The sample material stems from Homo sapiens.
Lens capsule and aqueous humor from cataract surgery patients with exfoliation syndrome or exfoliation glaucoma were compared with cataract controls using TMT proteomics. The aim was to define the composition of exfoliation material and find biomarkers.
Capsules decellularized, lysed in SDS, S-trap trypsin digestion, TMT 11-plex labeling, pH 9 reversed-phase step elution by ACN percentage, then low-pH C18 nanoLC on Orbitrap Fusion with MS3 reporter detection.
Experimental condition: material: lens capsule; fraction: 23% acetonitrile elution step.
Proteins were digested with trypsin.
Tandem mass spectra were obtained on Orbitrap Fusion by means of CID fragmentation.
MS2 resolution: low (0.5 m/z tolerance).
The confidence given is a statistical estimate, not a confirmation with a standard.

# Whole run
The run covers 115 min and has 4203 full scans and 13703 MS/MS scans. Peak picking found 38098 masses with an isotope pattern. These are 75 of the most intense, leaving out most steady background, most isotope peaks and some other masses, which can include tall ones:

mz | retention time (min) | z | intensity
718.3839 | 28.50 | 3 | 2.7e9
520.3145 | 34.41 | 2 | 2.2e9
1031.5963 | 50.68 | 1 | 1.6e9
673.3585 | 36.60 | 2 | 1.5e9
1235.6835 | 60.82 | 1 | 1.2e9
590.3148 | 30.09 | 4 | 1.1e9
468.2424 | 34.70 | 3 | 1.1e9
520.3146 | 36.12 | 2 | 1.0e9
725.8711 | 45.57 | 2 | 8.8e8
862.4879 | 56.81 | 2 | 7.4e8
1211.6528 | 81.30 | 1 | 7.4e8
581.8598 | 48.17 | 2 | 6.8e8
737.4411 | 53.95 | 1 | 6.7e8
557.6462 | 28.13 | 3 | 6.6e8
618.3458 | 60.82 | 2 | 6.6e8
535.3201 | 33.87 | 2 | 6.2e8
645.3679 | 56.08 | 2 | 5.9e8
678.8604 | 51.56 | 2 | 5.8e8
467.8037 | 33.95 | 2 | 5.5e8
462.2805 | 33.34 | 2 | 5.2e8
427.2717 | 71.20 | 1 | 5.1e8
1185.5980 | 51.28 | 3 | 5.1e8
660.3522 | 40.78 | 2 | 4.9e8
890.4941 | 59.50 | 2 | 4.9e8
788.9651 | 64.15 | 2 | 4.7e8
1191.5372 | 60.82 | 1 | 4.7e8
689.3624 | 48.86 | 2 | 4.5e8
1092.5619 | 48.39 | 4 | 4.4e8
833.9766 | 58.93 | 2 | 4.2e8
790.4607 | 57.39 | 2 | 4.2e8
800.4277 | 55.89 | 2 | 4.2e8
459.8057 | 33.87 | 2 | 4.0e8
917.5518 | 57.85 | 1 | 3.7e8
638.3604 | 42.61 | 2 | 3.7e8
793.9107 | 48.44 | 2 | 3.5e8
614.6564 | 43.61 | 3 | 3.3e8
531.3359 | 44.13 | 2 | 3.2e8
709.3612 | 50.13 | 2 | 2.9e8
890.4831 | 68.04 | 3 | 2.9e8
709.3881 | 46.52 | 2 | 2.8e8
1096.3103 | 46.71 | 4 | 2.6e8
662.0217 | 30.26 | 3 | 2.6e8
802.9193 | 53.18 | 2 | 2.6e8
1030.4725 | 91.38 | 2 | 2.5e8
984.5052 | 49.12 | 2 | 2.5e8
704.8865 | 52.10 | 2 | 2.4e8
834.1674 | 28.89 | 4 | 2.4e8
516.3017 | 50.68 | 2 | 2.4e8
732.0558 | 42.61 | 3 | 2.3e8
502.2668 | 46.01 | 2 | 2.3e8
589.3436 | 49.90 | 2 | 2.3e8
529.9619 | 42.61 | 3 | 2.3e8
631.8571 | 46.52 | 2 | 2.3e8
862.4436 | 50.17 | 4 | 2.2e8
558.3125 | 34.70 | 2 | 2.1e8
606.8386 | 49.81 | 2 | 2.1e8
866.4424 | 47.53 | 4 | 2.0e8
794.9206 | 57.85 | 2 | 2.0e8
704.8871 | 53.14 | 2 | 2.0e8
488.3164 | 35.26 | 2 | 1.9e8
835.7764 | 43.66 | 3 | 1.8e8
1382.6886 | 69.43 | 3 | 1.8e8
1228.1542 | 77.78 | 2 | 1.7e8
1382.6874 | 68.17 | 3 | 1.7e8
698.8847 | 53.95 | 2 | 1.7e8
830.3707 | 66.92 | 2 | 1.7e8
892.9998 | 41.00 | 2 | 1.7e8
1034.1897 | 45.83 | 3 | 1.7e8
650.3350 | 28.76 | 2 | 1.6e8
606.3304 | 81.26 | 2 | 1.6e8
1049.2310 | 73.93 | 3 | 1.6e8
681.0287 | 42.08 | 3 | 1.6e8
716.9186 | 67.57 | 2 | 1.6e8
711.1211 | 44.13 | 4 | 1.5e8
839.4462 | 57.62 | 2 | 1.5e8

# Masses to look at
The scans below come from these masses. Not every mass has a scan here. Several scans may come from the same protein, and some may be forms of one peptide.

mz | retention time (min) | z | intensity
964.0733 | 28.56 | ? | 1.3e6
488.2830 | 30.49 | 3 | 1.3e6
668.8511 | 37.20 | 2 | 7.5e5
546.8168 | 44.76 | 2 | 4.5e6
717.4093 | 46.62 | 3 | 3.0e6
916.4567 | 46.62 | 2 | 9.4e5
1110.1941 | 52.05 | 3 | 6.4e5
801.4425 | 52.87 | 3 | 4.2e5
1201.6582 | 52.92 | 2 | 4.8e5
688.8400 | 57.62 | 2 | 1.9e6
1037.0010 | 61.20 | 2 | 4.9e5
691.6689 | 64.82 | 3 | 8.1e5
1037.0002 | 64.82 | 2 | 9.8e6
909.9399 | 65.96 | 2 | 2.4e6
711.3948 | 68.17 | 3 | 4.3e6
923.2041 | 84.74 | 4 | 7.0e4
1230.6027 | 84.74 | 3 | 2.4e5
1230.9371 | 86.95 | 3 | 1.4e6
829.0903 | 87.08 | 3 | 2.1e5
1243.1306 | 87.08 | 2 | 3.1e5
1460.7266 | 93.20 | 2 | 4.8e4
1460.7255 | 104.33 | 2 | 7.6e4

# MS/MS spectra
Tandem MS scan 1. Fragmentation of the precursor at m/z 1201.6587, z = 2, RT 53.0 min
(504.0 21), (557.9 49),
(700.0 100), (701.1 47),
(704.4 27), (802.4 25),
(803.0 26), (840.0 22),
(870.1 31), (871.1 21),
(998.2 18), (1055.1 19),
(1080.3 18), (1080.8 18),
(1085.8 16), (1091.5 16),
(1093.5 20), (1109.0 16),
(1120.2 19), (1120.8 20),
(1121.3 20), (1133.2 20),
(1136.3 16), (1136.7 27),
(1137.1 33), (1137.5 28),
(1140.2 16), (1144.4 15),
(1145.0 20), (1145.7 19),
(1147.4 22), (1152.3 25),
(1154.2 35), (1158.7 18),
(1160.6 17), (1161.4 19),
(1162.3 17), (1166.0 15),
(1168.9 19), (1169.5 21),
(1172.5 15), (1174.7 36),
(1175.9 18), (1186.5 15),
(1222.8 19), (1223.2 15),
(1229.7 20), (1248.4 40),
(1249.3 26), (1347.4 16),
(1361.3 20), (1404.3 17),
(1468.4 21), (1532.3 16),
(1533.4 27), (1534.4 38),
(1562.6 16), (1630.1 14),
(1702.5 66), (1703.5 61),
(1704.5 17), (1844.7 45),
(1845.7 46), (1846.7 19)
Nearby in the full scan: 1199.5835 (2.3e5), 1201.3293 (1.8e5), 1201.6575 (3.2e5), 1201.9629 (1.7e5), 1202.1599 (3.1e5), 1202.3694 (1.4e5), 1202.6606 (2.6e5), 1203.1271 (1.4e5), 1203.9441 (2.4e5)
Best hit: (tmt)-EAQPGQSQVSYQGLPVQK(tmt)
Match confidence: 0.99
Lower-ranked matches: n/a
Annotation:
504.0 → y2
557.9 → b3
700.0 → y4
701.1 → y4 13C
840.0 → b6
870.1 → y6
871.1 → y6 13C
998.2 → y7
1055.1 → b8
1136.3 → b9-H2O
1154.2 → b9
1161.4 → y8
1162.3 → y8 13C
1223.2 → b10-H2O
1248.4 → y9
1249.3 → y9 13C
1347.4 → y10
1404.3 → b11
1532.3 → b12
1562.6 → y12
1702.5 → b14
1703.5 → b14 13C
1844.7 → y15
1845.7 → y15 13C

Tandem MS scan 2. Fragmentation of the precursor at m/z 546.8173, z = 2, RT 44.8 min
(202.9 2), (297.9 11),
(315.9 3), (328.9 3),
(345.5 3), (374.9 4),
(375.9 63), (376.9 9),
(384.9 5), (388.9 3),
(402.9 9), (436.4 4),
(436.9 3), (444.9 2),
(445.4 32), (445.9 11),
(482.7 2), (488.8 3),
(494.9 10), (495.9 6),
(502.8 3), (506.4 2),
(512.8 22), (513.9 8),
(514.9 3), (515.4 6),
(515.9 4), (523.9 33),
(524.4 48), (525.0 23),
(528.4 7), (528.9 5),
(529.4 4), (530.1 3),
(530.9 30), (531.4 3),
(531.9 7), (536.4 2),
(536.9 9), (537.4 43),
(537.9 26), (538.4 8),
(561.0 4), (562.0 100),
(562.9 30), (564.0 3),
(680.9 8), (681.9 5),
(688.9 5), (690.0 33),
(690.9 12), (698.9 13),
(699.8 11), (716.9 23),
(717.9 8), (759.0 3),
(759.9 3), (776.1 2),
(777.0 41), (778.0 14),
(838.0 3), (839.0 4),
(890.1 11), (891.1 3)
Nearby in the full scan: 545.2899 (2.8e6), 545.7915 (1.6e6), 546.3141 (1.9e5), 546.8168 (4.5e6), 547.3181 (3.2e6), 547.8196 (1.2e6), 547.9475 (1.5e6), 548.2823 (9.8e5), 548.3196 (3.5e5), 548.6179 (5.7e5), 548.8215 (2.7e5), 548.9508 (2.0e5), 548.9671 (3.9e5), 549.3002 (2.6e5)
Best hit: TTLSQWK(tmt)
Match confidence: 0.98
Lower-ranked matches: n/a
Annotation:
202.9 → b2
297.9 → b3-H2O
315.9 → b3
375.9 → y1
376.9 → y1 13C
384.9 → b4-H2O
402.9 → b4
445.4 → y5^2+
512.8 → b5-H2O
530.9 → b5
537.4 → precursor-H2O^2+
562.0 → y2
562.9 → y2 13C
690.0 → y3
690.9 → y3 13C
698.9 → b6-H2O
716.9 → b6
717.9 → b6 13C
759.0 → y4-H2O
777.0 → y4
778.0 → y4 13C
890.1 → y5
891.1 → y5 13C

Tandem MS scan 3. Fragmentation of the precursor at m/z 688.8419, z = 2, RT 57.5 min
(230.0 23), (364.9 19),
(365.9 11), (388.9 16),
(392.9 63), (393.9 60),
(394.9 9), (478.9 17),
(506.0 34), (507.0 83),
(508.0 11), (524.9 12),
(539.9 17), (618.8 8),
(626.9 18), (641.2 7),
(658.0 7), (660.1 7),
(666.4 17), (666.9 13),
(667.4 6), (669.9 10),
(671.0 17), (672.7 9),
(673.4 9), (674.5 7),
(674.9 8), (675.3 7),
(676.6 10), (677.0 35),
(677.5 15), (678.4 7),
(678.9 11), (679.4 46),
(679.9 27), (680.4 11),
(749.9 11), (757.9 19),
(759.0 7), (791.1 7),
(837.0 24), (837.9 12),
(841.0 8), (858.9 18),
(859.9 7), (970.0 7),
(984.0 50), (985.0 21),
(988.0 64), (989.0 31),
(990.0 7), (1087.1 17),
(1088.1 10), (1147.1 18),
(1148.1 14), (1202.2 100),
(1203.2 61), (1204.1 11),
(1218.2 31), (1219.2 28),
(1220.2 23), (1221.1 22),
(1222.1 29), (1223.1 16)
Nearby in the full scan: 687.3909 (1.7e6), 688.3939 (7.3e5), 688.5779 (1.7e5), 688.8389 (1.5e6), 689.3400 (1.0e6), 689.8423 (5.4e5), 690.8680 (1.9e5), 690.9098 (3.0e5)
Best hit: (tmt)-YFSMTEVDR
Match confidence: 0.98
Lower-ranked matches: n/a
Annotation:
364.9 → a1
388.9 → y3
392.9 → b1
539.9 → b2
618.8 → y5
626.9 → b3
679.4 → precursor-H2O^2+
749.9 → y6
757.9 → b4
759.0 → b4 13C
837.0 → y7
837.9 → y7 13C
841.0 → b5-H2O
858.9 → b5
859.9 → b5 13C
970.0 → b6-H2O
984.0 → y8
985.0 → y8 13C
988.0 → b6
989.0 → b6 13C
1087.1 → b7
1088.1 → b7 13C
1202.2 → b8
1203.2 → b8 13C

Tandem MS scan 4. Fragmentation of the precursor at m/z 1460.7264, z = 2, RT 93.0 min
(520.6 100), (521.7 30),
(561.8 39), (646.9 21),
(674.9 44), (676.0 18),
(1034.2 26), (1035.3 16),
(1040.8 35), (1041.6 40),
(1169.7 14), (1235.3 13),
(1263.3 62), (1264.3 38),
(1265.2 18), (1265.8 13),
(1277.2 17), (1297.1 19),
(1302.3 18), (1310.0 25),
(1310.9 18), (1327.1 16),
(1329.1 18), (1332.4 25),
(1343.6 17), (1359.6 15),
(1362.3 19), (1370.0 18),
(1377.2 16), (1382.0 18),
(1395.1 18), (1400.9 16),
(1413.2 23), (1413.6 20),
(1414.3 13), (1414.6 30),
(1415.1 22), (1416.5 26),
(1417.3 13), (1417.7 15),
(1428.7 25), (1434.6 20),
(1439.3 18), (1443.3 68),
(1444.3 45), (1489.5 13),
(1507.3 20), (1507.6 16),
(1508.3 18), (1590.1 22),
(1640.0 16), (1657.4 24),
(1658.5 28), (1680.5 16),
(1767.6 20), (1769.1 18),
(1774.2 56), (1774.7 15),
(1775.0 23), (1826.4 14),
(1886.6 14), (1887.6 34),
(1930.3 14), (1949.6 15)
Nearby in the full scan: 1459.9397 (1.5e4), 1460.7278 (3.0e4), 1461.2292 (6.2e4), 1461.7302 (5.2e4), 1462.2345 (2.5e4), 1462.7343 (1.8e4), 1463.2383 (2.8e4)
Best hit: (tmt)-GFQIPYVTYDEDYEQLVEDIVR
Match confidence: 0.30
Lower-ranked matches: n/a
Annotation:
561.8 → b3
646.9 → a4
674.9 → b4
676.0 → b4 13C
1034.2 → b7
1035.3 → b7 13C
1263.3 → y10
1264.3 → y10 13C
1413.2 → b10
1507.3 → y12
1657.4 → b12
1658.5 → b12 13C
1886.6 → y15
1949.6 → b14

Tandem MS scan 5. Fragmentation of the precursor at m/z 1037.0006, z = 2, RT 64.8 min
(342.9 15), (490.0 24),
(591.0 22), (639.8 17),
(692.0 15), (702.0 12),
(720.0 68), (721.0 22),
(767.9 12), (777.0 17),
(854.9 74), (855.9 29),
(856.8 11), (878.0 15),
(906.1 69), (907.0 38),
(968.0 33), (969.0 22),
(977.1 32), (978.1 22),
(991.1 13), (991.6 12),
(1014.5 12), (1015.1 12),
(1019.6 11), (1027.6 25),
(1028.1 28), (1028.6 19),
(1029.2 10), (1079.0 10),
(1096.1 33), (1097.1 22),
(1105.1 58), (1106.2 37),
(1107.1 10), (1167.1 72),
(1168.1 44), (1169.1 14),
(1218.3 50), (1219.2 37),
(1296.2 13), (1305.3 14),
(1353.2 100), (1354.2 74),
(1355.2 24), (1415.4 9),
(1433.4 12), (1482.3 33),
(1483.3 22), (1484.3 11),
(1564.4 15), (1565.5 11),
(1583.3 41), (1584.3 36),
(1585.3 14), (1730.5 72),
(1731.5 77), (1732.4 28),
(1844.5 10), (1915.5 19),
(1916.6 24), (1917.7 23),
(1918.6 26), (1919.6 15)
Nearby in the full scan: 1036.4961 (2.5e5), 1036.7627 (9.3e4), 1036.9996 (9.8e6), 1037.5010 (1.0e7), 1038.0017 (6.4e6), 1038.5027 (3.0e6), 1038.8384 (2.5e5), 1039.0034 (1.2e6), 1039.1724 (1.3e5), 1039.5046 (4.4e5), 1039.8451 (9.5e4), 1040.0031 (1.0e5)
Best hit: (tmt)-IFTEGEAQISQMC(cam)SSR
Match confidence: 0.99
Lower-ranked matches: n/a
Annotation:
342.9 → b1
490.0 → b2
591.0 → b3
639.8 → y5
692.0 → a4
702.0 → b4-H2O
720.0 → b4
721.0 → b4 13C
767.9 → y6
777.0 → b5
854.9 → y7
855.9 → y7 13C
906.1 → b6
907.0 → b6 13C
968.0 → y8
969.0 → y8 13C
977.1 → b7
978.1 → b7 13C
1027.6 → precursor-H2O^2+
1079.0 → y9-NH3
1096.1 → y9
1097.1 → y9 13C
1105.1 → b8
1106.2 → b8 13C
1167.1 → y10
1168.1 → y10 13C
1218.3 → b9
1219.2 → b9 13C
1296.2 → y11
1305.3 → b10
1353.2 → y12
1354.2 → y12 13C
1415.4 → b11-H2O
1433.4 → b11
1482.3 → y13
1483.3 → y13 13C
1564.4 → b12
1565.5 → b12 13C
1583.3 → y14
1584.3 → y14 13C
1730.5 → y15
1731.5 → y15 13C

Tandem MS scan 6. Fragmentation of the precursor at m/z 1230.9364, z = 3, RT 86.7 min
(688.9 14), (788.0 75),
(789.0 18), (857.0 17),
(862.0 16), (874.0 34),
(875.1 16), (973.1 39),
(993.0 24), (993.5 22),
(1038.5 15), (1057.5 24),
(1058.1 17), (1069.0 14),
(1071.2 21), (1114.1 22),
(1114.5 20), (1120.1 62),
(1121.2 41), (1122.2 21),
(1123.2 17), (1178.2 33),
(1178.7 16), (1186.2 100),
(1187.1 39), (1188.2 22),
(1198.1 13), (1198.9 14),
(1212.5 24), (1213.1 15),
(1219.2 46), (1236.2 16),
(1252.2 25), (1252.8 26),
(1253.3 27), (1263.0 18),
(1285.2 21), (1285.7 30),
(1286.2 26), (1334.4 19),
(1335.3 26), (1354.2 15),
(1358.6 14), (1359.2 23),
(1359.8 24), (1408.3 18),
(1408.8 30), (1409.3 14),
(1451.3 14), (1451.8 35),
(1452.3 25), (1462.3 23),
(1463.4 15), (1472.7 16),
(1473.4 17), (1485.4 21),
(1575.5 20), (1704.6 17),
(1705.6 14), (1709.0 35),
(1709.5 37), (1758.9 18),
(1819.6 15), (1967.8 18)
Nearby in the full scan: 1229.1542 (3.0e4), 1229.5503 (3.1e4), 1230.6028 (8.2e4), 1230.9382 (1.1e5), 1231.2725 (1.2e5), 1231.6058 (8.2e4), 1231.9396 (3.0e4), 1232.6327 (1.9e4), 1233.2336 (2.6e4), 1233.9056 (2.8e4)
Best hit: (tmt)-LVC(cam)SVPGEDGIETHFDELQDVFVQQTQDVR picked at isotope +1
Match confidence: 0.85
Lower-ranked matches: n/a
Annotation:
688.9 → b4
788.0 → b5
789.0 → b5 13C
862.0 → b14^2+
874.0 → y7
875.1 → y7 13C
973.1 → y8
993.0 → b16^2+
1057.5 → b17^2+
1071.2 → b8
1114.1 → b18^2+
1120.1 → y9
1121.2 → y9 13C
1178.2 → b19^2+
1186.2 → b9
1187.1 → b9 13C
1219.2 → y10
1236.2 → b20^2+
1252.8 → y21^2+
1285.7 → b21^2+
1334.4 → y11
1359.2 → b22^2+
1408.8 → b23^2+
1451.8 → y25^2+
1462.3 → y12
1463.4 → y12 13C
1472.7 → b24^2+
1485.4 → b12
1575.5 → y13
1704.6 → y14
1705.6 → y14 13C
1709.0 → b28^2+
1819.6 → y15

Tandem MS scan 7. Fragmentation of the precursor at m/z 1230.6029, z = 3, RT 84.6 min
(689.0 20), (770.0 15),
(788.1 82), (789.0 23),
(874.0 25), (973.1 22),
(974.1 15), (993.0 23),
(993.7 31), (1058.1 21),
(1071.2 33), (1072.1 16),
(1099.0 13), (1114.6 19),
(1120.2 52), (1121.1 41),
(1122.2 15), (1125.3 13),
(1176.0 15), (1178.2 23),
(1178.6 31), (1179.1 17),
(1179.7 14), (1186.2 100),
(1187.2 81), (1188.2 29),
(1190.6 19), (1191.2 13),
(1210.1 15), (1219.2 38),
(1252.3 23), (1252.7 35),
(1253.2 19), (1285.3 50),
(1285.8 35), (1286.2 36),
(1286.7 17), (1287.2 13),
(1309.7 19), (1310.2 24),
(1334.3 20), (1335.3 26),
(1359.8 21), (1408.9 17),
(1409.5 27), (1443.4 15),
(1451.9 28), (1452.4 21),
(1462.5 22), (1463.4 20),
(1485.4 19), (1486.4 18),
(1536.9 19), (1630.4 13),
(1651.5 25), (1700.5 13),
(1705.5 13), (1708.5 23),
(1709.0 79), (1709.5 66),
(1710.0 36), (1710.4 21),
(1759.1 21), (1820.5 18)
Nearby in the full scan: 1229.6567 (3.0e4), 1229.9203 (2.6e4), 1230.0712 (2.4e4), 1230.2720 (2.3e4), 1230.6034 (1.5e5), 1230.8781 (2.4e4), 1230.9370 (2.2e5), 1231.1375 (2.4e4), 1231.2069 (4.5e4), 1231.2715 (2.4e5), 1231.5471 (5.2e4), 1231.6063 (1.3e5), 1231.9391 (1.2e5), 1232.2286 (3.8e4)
Best hit: (tmt)-LVC(cam)SVPGEDGIETHFDELQDVFVQQTQDVR
Match confidence: 0.99
Lower-ranked matches: n/a
Annotation:
689.0 → b4
788.1 → b5
789.0 → b5 13C
874.0 → y7
973.1 → y8
974.1 → y8 13C
993.7 → b16^2+
1058.1 → b17^2+
1071.2 → b8
1072.1 → b8 13C
1114.6 → b18^2+
1120.2 → y9
1121.1 → y9 13C
1178.6 → b19^2+
1186.2 → b9
1187.2 → b9 13C
1219.2 → y10
1252.7 → y21^2+
1285.3 → b21^2+
1310.2 → y22^2+
1334.3 → y11
1408.9 → b23^2+
1451.9 → y25^2+
1462.5 → y12
1463.4 → y12 13C
1485.4 → b12
1486.4 → b12 13C
1536.9 → b25^2+
1651.5 → b27^2+
1705.5 → b14-H2O
1709.0 → b28^2+

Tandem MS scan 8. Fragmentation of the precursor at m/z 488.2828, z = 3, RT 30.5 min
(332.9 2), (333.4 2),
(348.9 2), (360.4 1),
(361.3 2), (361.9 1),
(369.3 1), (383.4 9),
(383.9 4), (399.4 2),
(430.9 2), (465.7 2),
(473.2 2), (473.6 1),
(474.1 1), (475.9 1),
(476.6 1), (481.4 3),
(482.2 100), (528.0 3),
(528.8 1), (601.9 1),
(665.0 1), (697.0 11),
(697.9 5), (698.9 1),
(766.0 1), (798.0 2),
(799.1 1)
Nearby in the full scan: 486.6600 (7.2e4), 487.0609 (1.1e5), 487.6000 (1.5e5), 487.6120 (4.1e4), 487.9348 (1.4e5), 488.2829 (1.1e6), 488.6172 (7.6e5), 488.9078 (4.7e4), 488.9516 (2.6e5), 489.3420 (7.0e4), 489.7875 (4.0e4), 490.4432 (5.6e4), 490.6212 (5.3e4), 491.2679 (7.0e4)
Best hit: unassigned

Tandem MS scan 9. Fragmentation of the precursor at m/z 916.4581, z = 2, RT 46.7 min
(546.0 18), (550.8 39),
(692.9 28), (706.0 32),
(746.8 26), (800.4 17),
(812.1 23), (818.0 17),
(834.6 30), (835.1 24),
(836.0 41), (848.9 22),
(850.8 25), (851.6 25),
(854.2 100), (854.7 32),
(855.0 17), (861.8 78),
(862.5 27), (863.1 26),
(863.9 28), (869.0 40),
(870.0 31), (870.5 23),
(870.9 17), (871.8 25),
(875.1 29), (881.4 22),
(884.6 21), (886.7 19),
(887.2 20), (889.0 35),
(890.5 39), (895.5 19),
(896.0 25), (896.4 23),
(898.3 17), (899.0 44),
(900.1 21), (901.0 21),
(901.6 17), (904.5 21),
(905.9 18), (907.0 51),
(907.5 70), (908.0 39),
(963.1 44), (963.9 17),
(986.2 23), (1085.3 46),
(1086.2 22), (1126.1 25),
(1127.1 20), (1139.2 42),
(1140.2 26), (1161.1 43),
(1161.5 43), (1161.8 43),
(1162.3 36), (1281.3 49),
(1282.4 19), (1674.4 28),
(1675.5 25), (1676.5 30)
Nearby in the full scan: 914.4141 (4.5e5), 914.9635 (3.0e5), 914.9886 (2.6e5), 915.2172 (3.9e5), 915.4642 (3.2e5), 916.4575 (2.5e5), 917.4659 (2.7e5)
Best hit: (tmt)-SC(cam)SEGNVYC(cam)GLK(tmt)
Match confidence: 0.35
Lower-ranked matches: n/a
Annotation:
546.0 → y3 or b3-H2O
692.9 → b4
706.0 → y4
863.9 → b6
869.0 → y5
907.5 → precursor-H2O^2+
963.1 → b7
963.9 → b7 13C
1126.1 → b8
1127.1 → b8 13C
1139.2 → y8
1140.2 → y8 13C

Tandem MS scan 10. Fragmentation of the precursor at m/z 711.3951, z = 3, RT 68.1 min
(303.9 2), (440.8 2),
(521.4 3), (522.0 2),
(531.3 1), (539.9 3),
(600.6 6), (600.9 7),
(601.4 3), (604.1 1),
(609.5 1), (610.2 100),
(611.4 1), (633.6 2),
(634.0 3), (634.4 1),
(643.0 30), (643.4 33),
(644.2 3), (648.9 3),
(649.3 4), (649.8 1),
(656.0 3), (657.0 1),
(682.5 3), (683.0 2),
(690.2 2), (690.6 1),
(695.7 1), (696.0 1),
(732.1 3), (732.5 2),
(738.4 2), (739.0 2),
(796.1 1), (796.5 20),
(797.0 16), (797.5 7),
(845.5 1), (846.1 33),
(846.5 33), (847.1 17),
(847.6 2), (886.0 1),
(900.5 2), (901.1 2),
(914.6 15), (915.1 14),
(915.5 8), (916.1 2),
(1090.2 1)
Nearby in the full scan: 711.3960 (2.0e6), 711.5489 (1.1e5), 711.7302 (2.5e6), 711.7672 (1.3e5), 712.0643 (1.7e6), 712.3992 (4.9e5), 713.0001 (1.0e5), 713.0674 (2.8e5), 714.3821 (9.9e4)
Best hit: (tmt)-IALETERPPQVEVHVW
Match confidence: 0.99
Lower-ranked matches: n/a
Annotation:
522.0 → b7^2+
643.4 → b15^3+
683.0 → b10^2+
732.5 → b11^2+
797.0 → b12^2+
846.5 → b13^2+
915.1 → b14^2+

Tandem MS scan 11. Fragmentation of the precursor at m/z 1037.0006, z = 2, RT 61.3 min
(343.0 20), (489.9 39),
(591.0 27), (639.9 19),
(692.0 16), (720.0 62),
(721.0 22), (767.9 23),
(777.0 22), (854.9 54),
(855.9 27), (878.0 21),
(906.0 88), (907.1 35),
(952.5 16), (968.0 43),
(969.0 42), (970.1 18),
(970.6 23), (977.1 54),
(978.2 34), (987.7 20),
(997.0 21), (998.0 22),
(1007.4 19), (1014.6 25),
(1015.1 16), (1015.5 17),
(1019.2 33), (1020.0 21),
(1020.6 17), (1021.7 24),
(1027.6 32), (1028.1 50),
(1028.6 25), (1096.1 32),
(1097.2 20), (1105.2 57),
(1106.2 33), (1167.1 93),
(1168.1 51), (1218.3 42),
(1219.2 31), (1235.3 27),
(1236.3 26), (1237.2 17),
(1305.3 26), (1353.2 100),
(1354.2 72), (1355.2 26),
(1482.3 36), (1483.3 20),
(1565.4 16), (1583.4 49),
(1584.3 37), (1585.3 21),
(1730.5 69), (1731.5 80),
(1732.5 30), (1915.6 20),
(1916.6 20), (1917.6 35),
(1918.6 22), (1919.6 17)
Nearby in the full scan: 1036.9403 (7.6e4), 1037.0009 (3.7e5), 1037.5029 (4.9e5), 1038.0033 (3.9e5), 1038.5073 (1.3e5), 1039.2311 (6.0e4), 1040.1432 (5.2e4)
Same precursor as scan 5, but 4 min earlier. The peaks in common include that scan's y7, y8, y9, y10, y12, y13, y14 and y15.
Best hit: (tmt)-IFTEGEAQISQMC(cam)SSR
Match confidence: 0.99
Lower-ranked matches: n/a
Annotation:
343.0 → b1
489.9 → b2
591.0 → b3
639.9 → y5
692.0 → a4
720.0 → b4
721.0 → b4 13C
767.9 → y6
777.0 → b5
854.9 → y7
855.9 → y7 13C
878.0 → a6
906.0 → b6
907.1 → b6 13C
968.0 → y8
977.1 → b7
978.2 → b7 13C
1027.6 → precursor-H2O^2+
1096.1 → y9
1097.2 → y9 13C
1105.2 → b8
1106.2 → b8 13C
1167.1 → y10
1168.1 → y10 13C
1218.3 → b9
1219.2 → b9 13C
1305.3 → b10
1353.2 → y12
1354.2 → y12 13C
1482.3 → y13
1483.3 → y13 13C
1565.4 → y14-H2O
1583.4 → y14
1584.3 → y14 13C
1730.5 → y15
1731.5 → y15 13C

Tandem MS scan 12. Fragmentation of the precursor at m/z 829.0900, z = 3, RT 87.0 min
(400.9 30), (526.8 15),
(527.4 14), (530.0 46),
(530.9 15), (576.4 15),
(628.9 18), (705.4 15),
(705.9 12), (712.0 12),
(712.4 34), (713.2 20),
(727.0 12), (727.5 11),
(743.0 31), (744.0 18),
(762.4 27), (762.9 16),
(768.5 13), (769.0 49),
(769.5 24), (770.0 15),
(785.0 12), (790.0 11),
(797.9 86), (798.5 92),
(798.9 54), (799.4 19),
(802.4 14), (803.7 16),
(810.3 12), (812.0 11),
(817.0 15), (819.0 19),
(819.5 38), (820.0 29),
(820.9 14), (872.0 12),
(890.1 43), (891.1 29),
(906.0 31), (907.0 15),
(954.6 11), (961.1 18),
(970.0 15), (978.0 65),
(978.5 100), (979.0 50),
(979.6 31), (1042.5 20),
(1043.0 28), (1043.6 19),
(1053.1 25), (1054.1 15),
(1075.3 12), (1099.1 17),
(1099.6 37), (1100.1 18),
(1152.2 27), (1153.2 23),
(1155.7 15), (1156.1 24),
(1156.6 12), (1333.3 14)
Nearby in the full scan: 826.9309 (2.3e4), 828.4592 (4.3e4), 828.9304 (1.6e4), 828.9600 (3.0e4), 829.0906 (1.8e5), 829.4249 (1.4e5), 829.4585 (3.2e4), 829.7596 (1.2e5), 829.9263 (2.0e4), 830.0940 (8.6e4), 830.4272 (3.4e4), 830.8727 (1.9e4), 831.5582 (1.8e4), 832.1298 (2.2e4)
Best hit: (tmt)-QNAYEAFVEENAFNVEILR
Match confidence: 0.99
Lower-ranked matches: n/a
Annotation:
400.9 → y3
530.0 → y4
530.9 → y4 13C
628.9 → y5
705.4 → b10^2+
705.9 → b4
743.0 → y6
744.0 → y6 13C
762.4 → b11^2+
790.0 → y13^2+
798.5 → b12^2+
890.1 → y7 or y15^2+
906.0 → b6
907.0 → b6 13C
961.1 → y8
978.5 → b15^2+
1042.5 → b16^2+
1053.1 → b7
1054.1 → b7 13C
1075.3 → y9
1099.6 → b17^2+
1152.2 → b8
1153.2 → b8 13C
1155.7 → b18^2+
1333.3 → y11

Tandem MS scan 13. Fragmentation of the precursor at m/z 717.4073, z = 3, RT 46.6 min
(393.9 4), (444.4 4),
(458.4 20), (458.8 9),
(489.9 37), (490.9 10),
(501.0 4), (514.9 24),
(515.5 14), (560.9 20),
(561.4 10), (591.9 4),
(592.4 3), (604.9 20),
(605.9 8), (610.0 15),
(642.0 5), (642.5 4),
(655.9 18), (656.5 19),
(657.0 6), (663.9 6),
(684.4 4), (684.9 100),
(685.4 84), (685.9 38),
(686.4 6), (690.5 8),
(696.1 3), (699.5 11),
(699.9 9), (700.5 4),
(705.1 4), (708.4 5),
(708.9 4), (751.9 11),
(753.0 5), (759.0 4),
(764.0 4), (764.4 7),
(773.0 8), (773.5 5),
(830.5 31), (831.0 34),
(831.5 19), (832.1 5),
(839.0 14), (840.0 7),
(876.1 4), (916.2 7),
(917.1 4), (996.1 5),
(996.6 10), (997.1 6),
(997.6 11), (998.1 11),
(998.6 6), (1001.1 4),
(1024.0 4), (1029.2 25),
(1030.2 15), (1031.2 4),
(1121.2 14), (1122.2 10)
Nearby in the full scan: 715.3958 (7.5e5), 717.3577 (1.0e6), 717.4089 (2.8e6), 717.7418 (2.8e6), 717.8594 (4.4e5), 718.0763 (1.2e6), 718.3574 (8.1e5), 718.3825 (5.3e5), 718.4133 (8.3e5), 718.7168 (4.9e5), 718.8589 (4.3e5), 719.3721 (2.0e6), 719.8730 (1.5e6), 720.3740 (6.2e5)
Best hit: (tmt)-AK(tmt)EELPGQSFDNK(tmt)
Match confidence: 0.99
Lower-ranked matches: n/a
Annotation:
458.4 → b4^2+
489.9 → y2
490.9 → y2 13C
514.9 → b5^2+
560.9 → y8^2+
591.9 → b7^2+
604.9 → y3
605.9 → y3 13C
656.5 → b8^2+
699.5 → b9^2+
751.9 → y4
753.0 → y4 13C
831.0 → b11^2+
839.0 → y5
840.0 → y5 13C
916.2 → b4
917.1 → b4 13C
1024.0 → y7
1029.2 → b5
1030.2 → b5 13C
1121.2 → y8
1122.2 → y8 13C

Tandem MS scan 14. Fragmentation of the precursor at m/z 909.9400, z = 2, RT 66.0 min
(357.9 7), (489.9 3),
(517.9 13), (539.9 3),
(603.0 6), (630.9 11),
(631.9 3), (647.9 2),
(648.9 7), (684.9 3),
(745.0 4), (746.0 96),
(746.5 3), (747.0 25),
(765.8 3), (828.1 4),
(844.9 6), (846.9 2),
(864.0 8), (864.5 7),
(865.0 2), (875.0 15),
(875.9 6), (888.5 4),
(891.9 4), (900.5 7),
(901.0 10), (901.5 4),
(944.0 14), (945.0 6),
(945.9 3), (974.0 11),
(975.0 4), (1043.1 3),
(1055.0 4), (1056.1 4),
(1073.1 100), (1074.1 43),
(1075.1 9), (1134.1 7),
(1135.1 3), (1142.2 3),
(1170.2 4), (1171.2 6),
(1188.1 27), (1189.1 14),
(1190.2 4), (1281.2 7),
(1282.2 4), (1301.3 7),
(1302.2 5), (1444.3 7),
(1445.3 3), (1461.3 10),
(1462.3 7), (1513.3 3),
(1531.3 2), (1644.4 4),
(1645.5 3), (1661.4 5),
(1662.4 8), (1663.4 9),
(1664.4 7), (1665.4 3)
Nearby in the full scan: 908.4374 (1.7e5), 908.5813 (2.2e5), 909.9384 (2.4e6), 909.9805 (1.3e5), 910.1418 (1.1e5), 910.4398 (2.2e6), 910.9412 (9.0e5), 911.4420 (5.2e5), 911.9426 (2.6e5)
Best hit: (tmt)-QC(cam)LN(deam)EVC(cam)FYSLR
Match confidence: 0.98
Lower-ranked matches: n/a
Annotation:
489.9 → a2
517.9 → b2
603.0 → a3
630.9 → b3
631.9 → b3 13C
684.9 → y5
746.0 → b4
828.1 → y6-NH3
844.9 → y6
875.0 → b5
875.9 → b5 13C
944.0 → y7
945.0 → y7 13C
974.0 → b6
975.0 → b6 13C
1055.0 → y8-H2O
1073.1 → y8
1074.1 → y8 13C
1134.1 → b7
1135.1 → b7 13C
1170.2 → y9-H2O
1171.2 → y9-NH3
1188.1 → y9
1189.1 → y9 13C
1281.2 → b8
1282.2 → b8 13C
1301.3 → y10
1302.2 → y10 13C
1461.3 → y11
1462.3 → y11 13C
1513.3 → b10-H2O
1531.3 → b10
1644.4 → b11
1645.5 → b11 13C

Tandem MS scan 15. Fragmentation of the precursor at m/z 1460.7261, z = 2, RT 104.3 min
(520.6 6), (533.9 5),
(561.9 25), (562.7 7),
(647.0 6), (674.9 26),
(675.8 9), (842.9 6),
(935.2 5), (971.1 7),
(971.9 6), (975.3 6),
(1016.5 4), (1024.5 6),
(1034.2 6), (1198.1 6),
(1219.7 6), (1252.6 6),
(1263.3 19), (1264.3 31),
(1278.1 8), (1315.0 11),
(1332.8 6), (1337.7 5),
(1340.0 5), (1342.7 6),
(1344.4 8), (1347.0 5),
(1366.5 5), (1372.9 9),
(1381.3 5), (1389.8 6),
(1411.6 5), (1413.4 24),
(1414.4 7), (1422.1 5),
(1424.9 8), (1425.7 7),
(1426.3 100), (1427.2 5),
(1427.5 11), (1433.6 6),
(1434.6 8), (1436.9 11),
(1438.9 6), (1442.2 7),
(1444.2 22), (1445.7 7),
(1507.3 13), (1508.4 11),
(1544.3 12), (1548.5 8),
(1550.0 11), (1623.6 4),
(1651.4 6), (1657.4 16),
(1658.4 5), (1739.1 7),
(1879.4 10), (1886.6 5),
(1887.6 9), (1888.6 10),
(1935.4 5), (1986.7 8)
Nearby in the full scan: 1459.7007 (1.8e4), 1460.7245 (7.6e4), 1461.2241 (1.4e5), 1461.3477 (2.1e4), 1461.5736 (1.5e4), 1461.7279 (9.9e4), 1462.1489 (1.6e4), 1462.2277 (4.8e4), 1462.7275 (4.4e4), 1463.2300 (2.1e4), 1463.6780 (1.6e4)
Best hit: (tmt)-GFQIPYVTYDEDYEQLVEDIVR
Match confidence: 0.60
Lower-ranked matches: n/a
Annotation:
533.9 → a3
561.9 → b3
647.0 → a4
674.9 → b4
675.8 → b4 13C
935.2 → b6
971.1 → y8
1034.2 → b7
1263.3 → y10
1413.4 → b10
1414.4 → b10 13C
1507.3 → y12
1508.4 → y12 13C
1657.4 → b12
1658.4 → b12 13C
1886.6 → y15

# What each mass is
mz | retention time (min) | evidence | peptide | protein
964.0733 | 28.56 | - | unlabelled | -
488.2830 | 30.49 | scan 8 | unlabelled | -
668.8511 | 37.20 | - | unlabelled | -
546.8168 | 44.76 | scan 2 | TTLSQWK(tmt) | CHRDL1
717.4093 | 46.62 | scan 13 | (tmt)-AK(tmt)EELPGQSFDNK(tmt) | a variant or close relative of CHRDL1
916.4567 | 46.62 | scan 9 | (tmt)-SC(cam)SEGNVYC(cam)GLK(tmt) (only a guess) | CHRDL1, if the peptide is right
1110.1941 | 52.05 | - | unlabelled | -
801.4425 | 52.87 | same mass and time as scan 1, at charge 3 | (tmt)-EAQPGQSQVSYQGLPVQK(tmt) | LTBP1
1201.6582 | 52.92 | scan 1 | (tmt)-EAQPGQSQVSYQGLPVQK(tmt) | LTBP1
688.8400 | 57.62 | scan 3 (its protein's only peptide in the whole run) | (tmt)-YFSMTEVDR | ARG1 (rests on one peptide)
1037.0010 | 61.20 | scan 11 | (tmt)-IFTEGEAQISQMC(cam)SSR | CHRDL1
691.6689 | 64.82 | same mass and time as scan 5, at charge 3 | (tmt)-IFTEGEAQISQMC(cam)SSR | CHRDL1
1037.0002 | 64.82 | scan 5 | (tmt)-IFTEGEAQISQMC(cam)SSR | CHRDL1
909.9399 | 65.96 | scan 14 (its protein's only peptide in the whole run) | (tmt)-QC(cam)LN(deam)EVC(cam)FYSLR | MFAP2 (rests on one peptide)
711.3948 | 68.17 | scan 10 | (tmt)-IALETERPPQVEVHVW | CHRDL1
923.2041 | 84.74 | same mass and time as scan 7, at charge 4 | (tmt)-LVC(cam)SVPGEDGIETHFDELQDVFVQQTQDVR | SEMA3F
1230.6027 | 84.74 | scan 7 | (tmt)-LVC(cam)SVPGEDGIETHFDELQDVFVQQTQDVR | SEMA3F
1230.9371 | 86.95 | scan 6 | (tmt)-LVC(cam)SVPGEDGIETHFDELQDVFVQQTQDVR picked at isotope +1 | SEMA3F
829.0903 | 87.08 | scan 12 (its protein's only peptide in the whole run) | (tmt)-QNAYEAFVEENAFNVEILR | DSC3, a contaminant (rests on one peptide)
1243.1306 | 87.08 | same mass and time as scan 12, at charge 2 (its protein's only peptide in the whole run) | (tmt)-QNAYEAFVEENAFNVEILR | DSC3, a contaminant (rests on one peptide)
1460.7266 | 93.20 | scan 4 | (tmt)-GFQIPYVTYDEDYEQLVEDIVR (only a guess) | SCUBE3, if the peptide is right
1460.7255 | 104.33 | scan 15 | (tmt)-GFQIPYVTYDEDYEQLVEDIVR (uncertain) | SCUBE3, if the peptide is right

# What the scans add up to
- Scans 2, 5, 10, 11 and 13: 4 peptides of Chordin-like protein 1 (CHRDL1, Q9BU40) or of its close relatives. Scan 9 may belong here too.